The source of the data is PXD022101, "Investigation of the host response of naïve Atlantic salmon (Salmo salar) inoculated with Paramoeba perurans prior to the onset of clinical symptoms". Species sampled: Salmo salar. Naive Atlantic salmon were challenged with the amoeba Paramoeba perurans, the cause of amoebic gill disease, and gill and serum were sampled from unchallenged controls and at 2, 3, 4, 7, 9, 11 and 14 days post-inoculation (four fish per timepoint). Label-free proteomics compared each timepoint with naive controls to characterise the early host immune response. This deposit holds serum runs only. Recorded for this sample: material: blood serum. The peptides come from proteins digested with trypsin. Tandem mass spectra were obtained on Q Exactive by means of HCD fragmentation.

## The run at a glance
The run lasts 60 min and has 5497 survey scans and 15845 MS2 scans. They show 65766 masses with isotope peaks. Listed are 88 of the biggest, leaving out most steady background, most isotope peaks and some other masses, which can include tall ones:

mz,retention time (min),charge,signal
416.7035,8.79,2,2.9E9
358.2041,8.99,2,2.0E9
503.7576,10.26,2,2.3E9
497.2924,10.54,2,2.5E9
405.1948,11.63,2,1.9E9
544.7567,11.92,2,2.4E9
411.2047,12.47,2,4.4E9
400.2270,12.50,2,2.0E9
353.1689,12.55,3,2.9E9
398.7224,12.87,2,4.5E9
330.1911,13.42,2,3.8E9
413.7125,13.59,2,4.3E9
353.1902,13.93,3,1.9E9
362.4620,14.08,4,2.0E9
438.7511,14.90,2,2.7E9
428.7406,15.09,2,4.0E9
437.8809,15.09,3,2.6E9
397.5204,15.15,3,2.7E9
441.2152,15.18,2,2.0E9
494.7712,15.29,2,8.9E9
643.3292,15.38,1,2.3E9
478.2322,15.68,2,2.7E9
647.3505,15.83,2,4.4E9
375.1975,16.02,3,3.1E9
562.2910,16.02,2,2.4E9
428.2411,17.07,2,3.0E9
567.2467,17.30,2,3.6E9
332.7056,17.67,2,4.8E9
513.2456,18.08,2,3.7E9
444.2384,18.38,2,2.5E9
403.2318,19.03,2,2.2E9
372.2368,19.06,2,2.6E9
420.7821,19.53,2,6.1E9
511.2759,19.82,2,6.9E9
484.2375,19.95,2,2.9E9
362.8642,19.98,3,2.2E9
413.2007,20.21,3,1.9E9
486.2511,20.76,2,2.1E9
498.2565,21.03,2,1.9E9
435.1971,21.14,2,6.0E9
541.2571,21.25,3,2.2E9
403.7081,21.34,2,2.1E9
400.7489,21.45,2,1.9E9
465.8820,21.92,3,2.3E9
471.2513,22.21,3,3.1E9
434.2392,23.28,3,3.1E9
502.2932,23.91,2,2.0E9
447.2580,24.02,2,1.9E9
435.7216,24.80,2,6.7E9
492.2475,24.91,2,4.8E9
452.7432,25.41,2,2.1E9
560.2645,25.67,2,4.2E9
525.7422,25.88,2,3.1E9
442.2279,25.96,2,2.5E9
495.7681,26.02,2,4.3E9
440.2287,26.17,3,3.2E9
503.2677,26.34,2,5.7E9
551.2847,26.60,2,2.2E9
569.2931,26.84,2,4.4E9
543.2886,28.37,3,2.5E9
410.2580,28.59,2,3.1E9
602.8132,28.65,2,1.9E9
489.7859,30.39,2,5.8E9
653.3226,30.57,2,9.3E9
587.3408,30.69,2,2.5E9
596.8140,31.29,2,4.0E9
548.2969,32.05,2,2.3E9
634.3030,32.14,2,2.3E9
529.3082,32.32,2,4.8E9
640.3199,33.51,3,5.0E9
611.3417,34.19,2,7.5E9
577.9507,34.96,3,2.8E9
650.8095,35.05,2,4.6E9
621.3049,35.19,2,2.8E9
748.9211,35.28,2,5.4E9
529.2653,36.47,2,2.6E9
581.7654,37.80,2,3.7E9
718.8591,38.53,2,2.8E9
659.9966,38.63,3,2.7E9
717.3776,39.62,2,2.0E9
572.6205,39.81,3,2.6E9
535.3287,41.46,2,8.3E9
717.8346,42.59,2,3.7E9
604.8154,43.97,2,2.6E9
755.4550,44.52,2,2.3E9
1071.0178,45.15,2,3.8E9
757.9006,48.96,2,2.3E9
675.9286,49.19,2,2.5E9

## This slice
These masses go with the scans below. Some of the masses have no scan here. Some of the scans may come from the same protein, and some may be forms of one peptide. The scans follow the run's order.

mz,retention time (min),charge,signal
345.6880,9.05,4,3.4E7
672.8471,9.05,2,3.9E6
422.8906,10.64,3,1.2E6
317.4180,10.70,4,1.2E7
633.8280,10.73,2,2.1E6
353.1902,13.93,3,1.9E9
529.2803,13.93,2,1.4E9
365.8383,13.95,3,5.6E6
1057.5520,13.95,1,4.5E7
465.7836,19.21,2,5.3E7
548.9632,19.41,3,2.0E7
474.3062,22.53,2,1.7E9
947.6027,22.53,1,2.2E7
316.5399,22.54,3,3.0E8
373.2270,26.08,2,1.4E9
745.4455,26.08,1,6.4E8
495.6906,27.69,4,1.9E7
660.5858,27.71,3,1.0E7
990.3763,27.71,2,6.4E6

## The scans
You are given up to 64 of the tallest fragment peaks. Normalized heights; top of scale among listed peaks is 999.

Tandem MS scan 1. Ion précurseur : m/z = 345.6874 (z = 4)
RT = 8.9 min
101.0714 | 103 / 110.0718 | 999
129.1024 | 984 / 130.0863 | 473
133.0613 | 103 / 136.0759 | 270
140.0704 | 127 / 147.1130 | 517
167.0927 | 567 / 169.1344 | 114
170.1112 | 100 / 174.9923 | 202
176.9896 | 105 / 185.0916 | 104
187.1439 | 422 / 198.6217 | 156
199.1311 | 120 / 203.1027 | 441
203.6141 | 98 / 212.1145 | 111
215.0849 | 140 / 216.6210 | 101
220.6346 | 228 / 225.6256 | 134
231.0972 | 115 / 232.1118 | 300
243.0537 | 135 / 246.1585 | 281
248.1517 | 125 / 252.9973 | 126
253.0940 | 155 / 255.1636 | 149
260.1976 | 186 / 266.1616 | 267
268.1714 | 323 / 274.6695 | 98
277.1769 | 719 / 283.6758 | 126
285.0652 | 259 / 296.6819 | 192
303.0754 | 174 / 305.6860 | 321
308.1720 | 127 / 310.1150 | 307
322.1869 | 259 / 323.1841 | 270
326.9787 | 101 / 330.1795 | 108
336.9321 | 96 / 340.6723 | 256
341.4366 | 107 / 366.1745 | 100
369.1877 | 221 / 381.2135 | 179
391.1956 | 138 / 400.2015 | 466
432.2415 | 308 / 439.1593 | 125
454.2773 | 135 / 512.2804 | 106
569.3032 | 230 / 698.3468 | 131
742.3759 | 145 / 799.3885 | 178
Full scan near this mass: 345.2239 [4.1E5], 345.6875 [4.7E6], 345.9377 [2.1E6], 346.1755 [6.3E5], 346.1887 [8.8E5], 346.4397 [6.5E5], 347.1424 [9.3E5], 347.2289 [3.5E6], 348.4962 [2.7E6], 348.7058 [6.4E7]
Fragment matches: 147.1130 = y1, 260.1976 = y2, 454.2773 = y3, 569.3032 = y4, 698.3468 = y5, 799.3885 = y6, 400.2015 = y6++, 266.1616 = b2, 129.1024 = y1-H2O, 130.0863 = y1-NH3, 340.6723 = y5-H2O++, 391.1956 = y6-H2O++, 248.1517 = b2-H2O, 225.6256 = b4-H2O++, 439.1593 = int. EDH[+57.0215], 110.0718 = imm(H)
Match: HKTTITEDH[+57.0215]LK
Confidence: 75%

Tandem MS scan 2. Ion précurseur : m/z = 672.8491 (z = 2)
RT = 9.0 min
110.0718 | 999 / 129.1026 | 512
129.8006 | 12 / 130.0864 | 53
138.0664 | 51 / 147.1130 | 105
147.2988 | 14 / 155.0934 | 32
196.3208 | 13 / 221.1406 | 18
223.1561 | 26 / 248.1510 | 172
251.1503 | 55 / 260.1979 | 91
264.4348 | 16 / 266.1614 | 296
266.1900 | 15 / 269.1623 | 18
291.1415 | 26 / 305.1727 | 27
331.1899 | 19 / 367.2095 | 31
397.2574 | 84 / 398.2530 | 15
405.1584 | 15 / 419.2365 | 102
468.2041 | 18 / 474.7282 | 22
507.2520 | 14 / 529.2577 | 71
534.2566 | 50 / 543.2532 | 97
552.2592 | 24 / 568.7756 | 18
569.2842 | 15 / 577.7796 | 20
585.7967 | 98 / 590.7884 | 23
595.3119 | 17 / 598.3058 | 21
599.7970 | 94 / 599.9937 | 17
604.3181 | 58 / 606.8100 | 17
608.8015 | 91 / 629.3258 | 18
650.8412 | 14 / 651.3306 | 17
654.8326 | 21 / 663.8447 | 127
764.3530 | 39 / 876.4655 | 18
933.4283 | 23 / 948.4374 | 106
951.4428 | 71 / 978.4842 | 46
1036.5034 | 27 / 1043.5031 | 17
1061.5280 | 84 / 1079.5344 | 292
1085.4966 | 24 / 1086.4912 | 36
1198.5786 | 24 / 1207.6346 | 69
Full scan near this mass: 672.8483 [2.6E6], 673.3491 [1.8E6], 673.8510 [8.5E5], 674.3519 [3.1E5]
Fragment matches: 147.1130 = y1, 260.1979 = y2, 397.2574 = y3, 534.2566 = y4, 764.3530 = y6, 978.4842 = y8, 1079.5344 = y9, 1207.6346 = y10, 604.3181 = y10++, 266.1614 = b2, 367.2095 = b3, 948.4374 = b8, 474.7282 = b8++, 1085.4966 = b9, 543.2532 = b9++, 1198.5786 = b10, 599.7970 = b10++, 129.1026 = y1-H2O, 130.0864 = y1-NH3, 1061.5280 = y9-H2O, 595.3119 = y10-H2O++, 248.1510 = b2-H2O, 590.7884 = b10-H2O++, 663.8447 = precursor-H2O++, 223.1561 = int. HL-CO, 251.1503 = int. HL, 110.0718 = imm(H)
Match: HKTTITEDHLK with a sodium ion in place of a proton (+21.982 Da) (unlocalised)
Confidence: 90%

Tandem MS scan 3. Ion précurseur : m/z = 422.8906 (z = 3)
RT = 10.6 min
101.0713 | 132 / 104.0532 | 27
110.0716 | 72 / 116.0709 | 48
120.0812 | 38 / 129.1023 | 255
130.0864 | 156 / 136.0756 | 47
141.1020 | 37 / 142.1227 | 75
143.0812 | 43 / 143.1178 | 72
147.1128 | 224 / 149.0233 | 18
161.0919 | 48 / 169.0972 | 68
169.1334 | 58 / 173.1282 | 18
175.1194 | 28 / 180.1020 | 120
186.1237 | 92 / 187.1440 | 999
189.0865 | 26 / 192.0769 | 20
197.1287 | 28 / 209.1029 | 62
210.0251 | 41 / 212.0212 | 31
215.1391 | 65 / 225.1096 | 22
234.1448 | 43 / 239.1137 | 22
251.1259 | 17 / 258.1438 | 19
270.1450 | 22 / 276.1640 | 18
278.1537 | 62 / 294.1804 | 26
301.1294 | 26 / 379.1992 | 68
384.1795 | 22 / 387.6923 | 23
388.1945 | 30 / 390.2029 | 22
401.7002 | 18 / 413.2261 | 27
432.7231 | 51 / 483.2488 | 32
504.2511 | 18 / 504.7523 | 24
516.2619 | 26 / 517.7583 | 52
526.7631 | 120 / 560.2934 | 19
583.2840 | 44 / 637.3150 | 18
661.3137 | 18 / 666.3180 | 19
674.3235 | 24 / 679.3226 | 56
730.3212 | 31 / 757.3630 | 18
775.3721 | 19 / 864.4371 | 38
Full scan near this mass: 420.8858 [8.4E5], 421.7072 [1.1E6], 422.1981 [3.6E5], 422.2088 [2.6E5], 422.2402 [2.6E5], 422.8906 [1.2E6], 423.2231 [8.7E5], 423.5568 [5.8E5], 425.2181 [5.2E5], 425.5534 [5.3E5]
Fragment matches: 147.1128 = y1, 278.1537 = y2, 379.1992 = y3, 516.2619 = y4, 679.3226 = y5, 864.4371 = y6, 432.7231 = y6++, 483.2488 = y7++, 526.7631 = y8++, 215.1391 = b2, 129.1023 = y1-H2O, 130.0864 = y1-NH3, 661.3137 = y5-H2O, 517.7583 = y8-H2O++, 197.1287 = b2-H2O, 187.1440 = a2, 161.0919 = int. ST-CO, 189.0865 = int. ST, 239.1137 = int. HT, 301.1294 = int. YH, 104.0532 = imm(M), 110.0716 = imm(H), 136.0756 = imm(Y)
Match: TISTK[+57.0215]YHTMK
Confidence: 90%

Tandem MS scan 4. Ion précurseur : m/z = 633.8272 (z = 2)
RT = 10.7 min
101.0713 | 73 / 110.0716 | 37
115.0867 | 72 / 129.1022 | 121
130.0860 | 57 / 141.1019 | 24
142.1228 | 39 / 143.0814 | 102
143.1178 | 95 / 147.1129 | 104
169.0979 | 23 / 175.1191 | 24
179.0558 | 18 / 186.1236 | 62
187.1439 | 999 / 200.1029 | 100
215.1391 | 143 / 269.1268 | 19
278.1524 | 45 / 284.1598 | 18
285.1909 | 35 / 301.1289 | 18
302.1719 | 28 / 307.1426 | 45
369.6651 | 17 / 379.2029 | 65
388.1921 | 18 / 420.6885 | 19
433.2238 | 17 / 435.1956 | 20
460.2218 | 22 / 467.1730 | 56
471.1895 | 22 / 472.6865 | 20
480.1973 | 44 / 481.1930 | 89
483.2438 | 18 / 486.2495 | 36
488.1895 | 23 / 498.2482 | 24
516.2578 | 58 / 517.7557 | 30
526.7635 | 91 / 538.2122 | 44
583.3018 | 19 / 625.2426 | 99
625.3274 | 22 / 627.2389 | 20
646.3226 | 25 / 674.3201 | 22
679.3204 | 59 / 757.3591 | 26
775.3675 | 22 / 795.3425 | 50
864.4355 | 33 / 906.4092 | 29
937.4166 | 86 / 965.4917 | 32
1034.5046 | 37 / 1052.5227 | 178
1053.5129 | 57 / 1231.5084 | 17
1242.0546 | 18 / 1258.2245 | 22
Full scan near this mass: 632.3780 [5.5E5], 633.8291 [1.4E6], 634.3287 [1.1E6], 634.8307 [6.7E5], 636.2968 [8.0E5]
Same neutral mass as scan 3, at another charge and at about the same time. The peaks in common include scan 3's y1, y2, y3, y4, y5, y6, y7++ and y8++.
Fragment matches: 147.1129 = y1, 278.1524 = y2, 379.2029 = y3, 516.2578 = y4, 679.3204 = y5, 864.4355 = y6, 965.4917 = y7, 483.2438 = y7++, 1052.5227 = y8, 526.7635 = y8++, 583.3018 = y9++, 215.1391 = b2, 302.1719 = b3, 129.1022 = y1-H2O, 130.0860 = y1-NH3, 498.2482 = y4-H2O, 1034.5046 = y8-H2O, 517.7557 = y8-H2O++, 284.1598 = b3-H2O, 486.2495 = b8-H2O++, 187.1439 = a2, 625.3274 = precursor-NH3++, 301.1289 = int. YH, 110.0716 = imm(H)
Match: TISTK[+57.0215]YHTMK
Confidence: 90%

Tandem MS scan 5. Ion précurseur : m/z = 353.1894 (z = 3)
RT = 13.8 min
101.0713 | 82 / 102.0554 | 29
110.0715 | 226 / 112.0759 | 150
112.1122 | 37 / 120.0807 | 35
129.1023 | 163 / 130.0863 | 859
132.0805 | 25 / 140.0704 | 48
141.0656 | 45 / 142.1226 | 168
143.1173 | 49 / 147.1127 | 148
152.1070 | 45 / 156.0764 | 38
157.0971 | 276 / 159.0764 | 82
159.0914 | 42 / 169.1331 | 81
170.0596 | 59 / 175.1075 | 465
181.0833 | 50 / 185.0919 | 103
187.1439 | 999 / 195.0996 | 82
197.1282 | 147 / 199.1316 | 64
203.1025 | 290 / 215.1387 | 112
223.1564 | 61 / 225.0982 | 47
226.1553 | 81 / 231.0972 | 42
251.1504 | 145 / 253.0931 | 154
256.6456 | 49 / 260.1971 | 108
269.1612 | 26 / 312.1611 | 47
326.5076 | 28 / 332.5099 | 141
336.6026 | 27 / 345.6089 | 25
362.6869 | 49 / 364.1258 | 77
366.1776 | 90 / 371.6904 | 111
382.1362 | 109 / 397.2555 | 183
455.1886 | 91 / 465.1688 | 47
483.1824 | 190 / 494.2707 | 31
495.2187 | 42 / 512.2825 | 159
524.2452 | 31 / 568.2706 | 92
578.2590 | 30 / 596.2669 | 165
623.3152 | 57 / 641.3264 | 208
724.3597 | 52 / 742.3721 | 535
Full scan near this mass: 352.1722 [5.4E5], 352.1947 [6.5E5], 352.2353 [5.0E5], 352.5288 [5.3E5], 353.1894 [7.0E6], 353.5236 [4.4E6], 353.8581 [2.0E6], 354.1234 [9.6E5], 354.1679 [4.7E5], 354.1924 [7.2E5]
Compared with scan 2, the neutral mass is about 287.14 Da lighter. Shared peaks include that scan's y1, y2 and y3.
Fragment matches: 147.1127 = y1, 260.1971 = y2, 397.2555 = y3, 199.1316 = y3++, 512.2825 = y4, 256.6456 = y4++, 641.3264 = y5, 742.3721 = y6, 371.6904 = y6++, 203.1025 = b2, 129.1023 = y1-H2O, 130.0863 = y1-NH3, 494.2707 = y4-H2O, 623.3152 = y5-H2O, 312.1611 = y5-H2O++, 724.3597 = y6-H2O, 362.6869 = y6-H2O++, 185.0919 = b2-H2O, 175.1075 = a2, 187.1439 = int. TI-CO, 197.1282 = int. TI-H2O, 215.1387 = int. TI, 223.1564 = int. HL-CO, 225.0982 = int. DH-CO, 231.0972 = int. TE, 251.1504 = int. HL, 253.0931 = int. DH, 364.1258 = int. EDH-H2O, 366.1776 = int. DHL, 382.1362 = int. EDH, 483.1824 = int. TEDH, 495.2187 = int. EDHL, 102.0554 = imm(E), 110.0715 = imm(H)
Match: TTITEDHLK
Confidence: 99%

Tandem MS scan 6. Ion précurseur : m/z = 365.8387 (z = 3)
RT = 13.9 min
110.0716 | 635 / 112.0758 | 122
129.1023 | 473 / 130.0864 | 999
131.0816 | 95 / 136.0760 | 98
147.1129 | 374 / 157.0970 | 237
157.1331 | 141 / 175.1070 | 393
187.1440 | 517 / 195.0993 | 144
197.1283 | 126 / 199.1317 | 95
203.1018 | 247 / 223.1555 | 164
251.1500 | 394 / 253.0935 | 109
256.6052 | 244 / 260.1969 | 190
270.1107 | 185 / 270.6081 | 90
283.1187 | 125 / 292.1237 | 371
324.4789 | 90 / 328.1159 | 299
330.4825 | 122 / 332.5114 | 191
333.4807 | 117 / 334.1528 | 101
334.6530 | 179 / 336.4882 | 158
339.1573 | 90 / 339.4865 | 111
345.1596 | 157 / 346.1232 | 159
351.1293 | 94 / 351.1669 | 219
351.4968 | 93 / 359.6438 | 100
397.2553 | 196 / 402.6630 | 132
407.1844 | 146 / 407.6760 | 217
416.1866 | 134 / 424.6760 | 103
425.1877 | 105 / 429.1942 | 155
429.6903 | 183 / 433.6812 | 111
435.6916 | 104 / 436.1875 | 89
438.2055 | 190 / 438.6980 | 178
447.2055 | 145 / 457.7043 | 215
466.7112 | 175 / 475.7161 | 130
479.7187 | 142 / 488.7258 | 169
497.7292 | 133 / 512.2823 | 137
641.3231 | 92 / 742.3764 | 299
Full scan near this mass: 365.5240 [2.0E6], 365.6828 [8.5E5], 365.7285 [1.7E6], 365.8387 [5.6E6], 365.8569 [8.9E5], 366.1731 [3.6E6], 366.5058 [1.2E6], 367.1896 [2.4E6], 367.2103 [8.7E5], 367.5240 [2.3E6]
Fragment matches: none made
Match: none found

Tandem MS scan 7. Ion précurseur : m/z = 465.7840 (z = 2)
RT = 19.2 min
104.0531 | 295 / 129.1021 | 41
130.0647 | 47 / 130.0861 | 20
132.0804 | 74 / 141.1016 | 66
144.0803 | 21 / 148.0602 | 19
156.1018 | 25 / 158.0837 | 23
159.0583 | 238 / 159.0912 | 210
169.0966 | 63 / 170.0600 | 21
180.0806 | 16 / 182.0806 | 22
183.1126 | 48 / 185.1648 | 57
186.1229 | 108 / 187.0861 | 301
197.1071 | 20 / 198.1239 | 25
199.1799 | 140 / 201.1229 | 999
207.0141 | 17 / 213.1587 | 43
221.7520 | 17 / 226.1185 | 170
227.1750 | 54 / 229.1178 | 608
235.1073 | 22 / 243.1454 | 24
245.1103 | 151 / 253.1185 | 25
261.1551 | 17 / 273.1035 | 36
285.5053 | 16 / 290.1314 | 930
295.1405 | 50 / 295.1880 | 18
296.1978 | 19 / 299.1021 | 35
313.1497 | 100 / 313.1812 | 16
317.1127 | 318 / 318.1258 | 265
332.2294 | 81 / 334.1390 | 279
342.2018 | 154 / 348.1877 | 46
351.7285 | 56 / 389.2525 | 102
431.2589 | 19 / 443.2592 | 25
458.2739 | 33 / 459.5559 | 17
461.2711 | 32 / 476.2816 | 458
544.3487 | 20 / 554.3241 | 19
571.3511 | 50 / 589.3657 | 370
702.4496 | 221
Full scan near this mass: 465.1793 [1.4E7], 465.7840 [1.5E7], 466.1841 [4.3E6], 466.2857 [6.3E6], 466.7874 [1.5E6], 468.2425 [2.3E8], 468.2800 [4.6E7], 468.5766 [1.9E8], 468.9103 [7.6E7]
Fragment matches: 332.2294 = y2, 389.2525 = y3, 476.2816 = y4, 589.3657 = y5, 295.1880 = y5++, 702.4496 = y6, 351.7285 = y6++, 229.1178 = b2, 342.2018 = b3, 129.1021 = y1-H2O, 130.0861 = y1-NH3, 458.2739 = y4-H2O, 571.3511 = y5-H2O, 201.1229 = a2, 199.1799 = int. LL-CO, 227.1750 = int. LL, 243.1454 = int. GK[+57.0215], 443.2592 = int. LSGK[+57.0215]
Match: DLLLSGK[+57.0215]K
Confidence: 75%

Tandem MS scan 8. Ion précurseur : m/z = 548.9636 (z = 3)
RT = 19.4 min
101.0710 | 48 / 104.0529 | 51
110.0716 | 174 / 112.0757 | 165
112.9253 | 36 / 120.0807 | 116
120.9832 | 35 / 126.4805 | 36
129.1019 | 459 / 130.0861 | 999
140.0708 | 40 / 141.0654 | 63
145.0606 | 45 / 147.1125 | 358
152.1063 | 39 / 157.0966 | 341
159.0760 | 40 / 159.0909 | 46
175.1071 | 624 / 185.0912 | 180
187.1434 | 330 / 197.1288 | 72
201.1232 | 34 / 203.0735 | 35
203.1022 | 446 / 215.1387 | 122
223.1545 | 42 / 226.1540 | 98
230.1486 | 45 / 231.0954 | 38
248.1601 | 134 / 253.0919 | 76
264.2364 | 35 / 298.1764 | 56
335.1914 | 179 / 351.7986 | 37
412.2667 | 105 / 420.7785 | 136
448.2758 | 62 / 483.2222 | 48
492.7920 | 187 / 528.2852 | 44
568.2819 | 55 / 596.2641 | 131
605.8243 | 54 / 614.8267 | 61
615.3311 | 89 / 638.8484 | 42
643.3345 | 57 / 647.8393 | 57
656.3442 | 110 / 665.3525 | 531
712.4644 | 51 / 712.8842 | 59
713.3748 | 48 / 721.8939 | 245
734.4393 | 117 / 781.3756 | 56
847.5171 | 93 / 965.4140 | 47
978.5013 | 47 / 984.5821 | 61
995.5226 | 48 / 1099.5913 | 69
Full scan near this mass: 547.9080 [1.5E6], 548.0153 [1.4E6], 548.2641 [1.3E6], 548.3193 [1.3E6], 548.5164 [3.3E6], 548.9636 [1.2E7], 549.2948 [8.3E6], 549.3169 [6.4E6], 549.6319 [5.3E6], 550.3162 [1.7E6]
Against scan 5, the neutral mass is about 587.32 Da heavier. The peaks in common include that scan's b2 and y1. Moved by the same mass, divided by the ion's charge: that scan's y2 to 847.5171 (y7 here), y3 to 984.5821 (y8 here), y3++ to 492.7920 (y8++ here), y6++ to 665.3525 (y11++ here).
Fragment matches: 147.1125 = y1, 248.1601 = y2, 335.1914 = y3, 448.2758 = y4, 734.4393 = y6, 847.5171 = y7, 984.5821 = y8, 492.7920 = y8++, 614.8267 = y10++, 665.3525 = y11++, 721.8939 = y12++, 203.1022 = b2, 129.1019 = y1-H2O, 130.0861 = y1-NH3, 230.1486 = y2-H2O, 605.8243 = y10-H2O++, 656.3442 = y11-H2O++, 712.8842 = y12-H2O++, 713.3748 = y12-NH3++, 185.0912 = b2-H2O, 298.1764 = b3-H2O, 175.1071 = a2, 187.1434 = int. TI-CO, 197.1288 = int. TI-H2O, 201.1232 = int. IS, 215.1387 = int. TI, 231.0954 = int. TE, 253.0919 = int. DH, 110.0716 = imm(H), 615.3311 = y10++ isotope
Match: TTITEDHLK[+57.0215]TISTK
Confidence: 75%

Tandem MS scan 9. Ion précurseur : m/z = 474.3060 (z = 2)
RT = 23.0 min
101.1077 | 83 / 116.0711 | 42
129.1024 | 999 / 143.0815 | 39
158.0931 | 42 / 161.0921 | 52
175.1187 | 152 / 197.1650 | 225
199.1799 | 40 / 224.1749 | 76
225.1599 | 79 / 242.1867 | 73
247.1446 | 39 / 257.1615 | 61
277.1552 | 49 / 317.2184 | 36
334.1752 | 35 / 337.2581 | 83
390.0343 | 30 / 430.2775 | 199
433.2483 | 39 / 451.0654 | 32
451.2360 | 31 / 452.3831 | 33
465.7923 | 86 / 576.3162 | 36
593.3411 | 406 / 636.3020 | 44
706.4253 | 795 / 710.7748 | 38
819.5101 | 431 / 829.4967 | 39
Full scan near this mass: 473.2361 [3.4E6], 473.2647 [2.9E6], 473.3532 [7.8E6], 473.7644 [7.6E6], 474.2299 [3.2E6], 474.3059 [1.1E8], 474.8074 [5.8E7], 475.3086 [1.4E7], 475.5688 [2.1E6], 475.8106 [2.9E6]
Fragment matches: 175.1187 = y1, 430.2775 = y4, 593.3411 = y5, 706.4253 = y6, 819.5101 = y7, 242.1867 = b2, 158.0931 = y1-NH3, 257.1615 = y2-NH3, 576.3162 = y5-NH3, 224.1749 = b2-H2O, 225.1599 = b2-NH3, 337.2581 = b3-H2O, 101.1077 = a1, 465.7923 = precursor-NH3++, 277.1552 = int. LY, 334.1752 = int. LYG, 433.2483 = int. LYGV
Match: KLLYGVVR
Confidence: 99%

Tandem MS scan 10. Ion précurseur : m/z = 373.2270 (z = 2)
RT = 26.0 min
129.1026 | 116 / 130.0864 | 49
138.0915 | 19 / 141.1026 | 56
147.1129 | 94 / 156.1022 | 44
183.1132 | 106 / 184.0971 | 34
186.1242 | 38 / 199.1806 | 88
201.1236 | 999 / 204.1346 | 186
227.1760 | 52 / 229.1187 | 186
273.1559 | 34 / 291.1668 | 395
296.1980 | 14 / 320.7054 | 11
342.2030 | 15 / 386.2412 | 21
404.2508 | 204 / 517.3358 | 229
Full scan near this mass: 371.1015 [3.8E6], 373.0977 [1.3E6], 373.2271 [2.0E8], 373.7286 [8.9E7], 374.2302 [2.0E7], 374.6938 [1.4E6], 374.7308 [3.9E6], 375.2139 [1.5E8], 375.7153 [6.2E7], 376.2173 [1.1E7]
Fragment matches: 147.1129 = y1, 204.1346 = y2, 291.1668 = y3, 404.2508 = y4, 517.3358 = y5, 229.1187 = b2, 342.2030 = b3, 129.1026 = y1-H2O, 130.0864 = y1-NH3, 186.1242 = y2-H2O, 273.1559 = y3-H2O, 386.2412 = y4-H2O, 201.1236 = a2, 199.1806 = int. LL-CO, 227.1760 = int. LL
Match: DLLLSGK
Confidence: 99%

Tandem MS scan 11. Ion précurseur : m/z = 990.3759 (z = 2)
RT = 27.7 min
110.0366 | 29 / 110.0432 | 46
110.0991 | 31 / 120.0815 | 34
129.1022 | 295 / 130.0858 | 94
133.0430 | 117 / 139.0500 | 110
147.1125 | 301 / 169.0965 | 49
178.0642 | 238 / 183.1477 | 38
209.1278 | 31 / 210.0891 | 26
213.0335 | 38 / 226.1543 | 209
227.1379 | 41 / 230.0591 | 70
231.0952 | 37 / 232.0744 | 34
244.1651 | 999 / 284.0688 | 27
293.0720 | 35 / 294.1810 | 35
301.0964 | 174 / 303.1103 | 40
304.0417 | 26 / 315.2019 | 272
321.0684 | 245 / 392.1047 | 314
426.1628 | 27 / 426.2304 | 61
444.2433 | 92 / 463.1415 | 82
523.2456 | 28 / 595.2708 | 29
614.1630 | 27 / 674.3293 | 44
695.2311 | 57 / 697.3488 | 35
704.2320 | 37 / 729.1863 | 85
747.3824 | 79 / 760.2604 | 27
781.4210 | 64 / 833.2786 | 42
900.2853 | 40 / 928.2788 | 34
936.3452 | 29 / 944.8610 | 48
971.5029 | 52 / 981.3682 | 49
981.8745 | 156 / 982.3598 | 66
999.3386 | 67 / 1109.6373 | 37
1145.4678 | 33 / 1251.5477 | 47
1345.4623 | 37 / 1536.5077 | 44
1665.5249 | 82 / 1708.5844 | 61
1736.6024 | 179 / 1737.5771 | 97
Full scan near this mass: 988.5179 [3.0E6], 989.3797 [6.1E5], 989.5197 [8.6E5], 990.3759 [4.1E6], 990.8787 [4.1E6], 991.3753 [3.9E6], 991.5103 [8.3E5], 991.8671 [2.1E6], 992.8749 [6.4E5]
Fragment matches: 147.1125 = y1, 244.1651 = y2, 315.2019 = y3, 444.2433 = y4, 674.3293 = y6, 1251.5477 = y11, 321.0684 = b2, 392.1047 = b3, 463.1415 = b4, 614.1630 = b5, 729.1863 = b6, 928.2788 = b8, 999.3386 = b9, 1536.5077 = b13, 1736.6024 = b15, 129.1022 = y1-H2O, 130.0858 = y1-NH3, 226.1543 = y2-H2O, 227.1379 = y2-NH3, 426.2304 = y4-H2O, 133.0430 = a1, 293.0720 = a2, 981.3682 = precursor-H2O++, 981.8745 = precursor-NH3++, 169.0965 = int. AP, 231.0952 = int. TE, 232.0744 = int. C[+57.0215]A, 303.1103 = int. C[+57.0215]AA, 120.0815 = imm(F)
Match: C[+57.0215]C[+57.0215]AAEDQAAC[+57.0215]FTEEAPK and a sodium ion in place of a proton (+21.982 Da), position not fixed by the fragments
Confidence: 90%

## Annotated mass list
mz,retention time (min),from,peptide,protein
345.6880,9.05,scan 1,HKTTITEDH[+57.0215]LK (uncertain),"alb2 (or a close relative), if the peptide is right"
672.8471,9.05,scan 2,"HKTTITEDHLK plus a sodium ion in place of a proton (+21.982 Da), site not determined",alb2 (or a close relative)
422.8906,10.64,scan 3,TISTK[+57.0215]YHTMK,alb2 (or a close relative)
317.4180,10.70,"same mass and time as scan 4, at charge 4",TISTK[+57.0215]YHTMK,alb2 (or a close relative)
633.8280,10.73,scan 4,TISTK[+57.0215]YHTMK,alb2 (or a close relative)
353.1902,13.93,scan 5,TTITEDHLK,alb2 (or a close relative)
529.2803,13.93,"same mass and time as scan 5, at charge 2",TTITEDHLK,alb2 (or a close relative)
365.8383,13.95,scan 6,not assigned,-
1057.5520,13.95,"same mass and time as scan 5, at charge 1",TTITEDHLK,alb2 (or a close relative)
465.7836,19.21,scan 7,DLLLSGK[+57.0215]K (uncertain),"alb2 (or a close relative), if the peptide is right"
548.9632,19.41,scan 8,TTITEDHLK[+57.0215]TISTK (uncertain),"alb2 (or a close relative), if the peptide is right"
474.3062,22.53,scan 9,KLLYGVVR,alb2 (or a close relative)
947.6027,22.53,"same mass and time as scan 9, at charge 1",KLLYGVVR,alb2 (or a close relative)
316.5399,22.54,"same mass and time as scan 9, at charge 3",KLLYGVVR,alb2 (or a close relative)
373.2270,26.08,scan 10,DLLLSGK,alb2 (or a close relative)
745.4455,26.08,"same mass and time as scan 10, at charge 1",DLLLSGK,alb2 (or a close relative)
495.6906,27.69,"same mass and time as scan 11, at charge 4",C[+57.0215]C[+57.0215]AAEDQAAC[+57.0215]FTEEAPK + a sodium ion in place of a proton (+21.982 Da) (site open),alb2 (or a close relative)
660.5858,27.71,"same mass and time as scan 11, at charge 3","C[+57.0215]C[+57.0215]AAEDQAAC[+57.0215]FTEEAPK, carrying a sodium ion in place of a proton (+21.982 Da) at an undetermined site",alb2 (or a close relative)
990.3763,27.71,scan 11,C[+57.0215]C[+57.0215]AAEDQAAC[+57.0215]FTEEAPK + a sodium ion in place of a proton (+21.982 Da) (site open),alb2 (or a close relative)

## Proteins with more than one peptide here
- Scans 2, 3, 4, 5, 9, 10 and 11: 6 peptides of Albumin 2 (alb2, Q03156). These scans cover residues 543-578 and 581-597 of its 608 residues. Each could also come from a close relative. Scans 1, 7 and 8 may belong here too.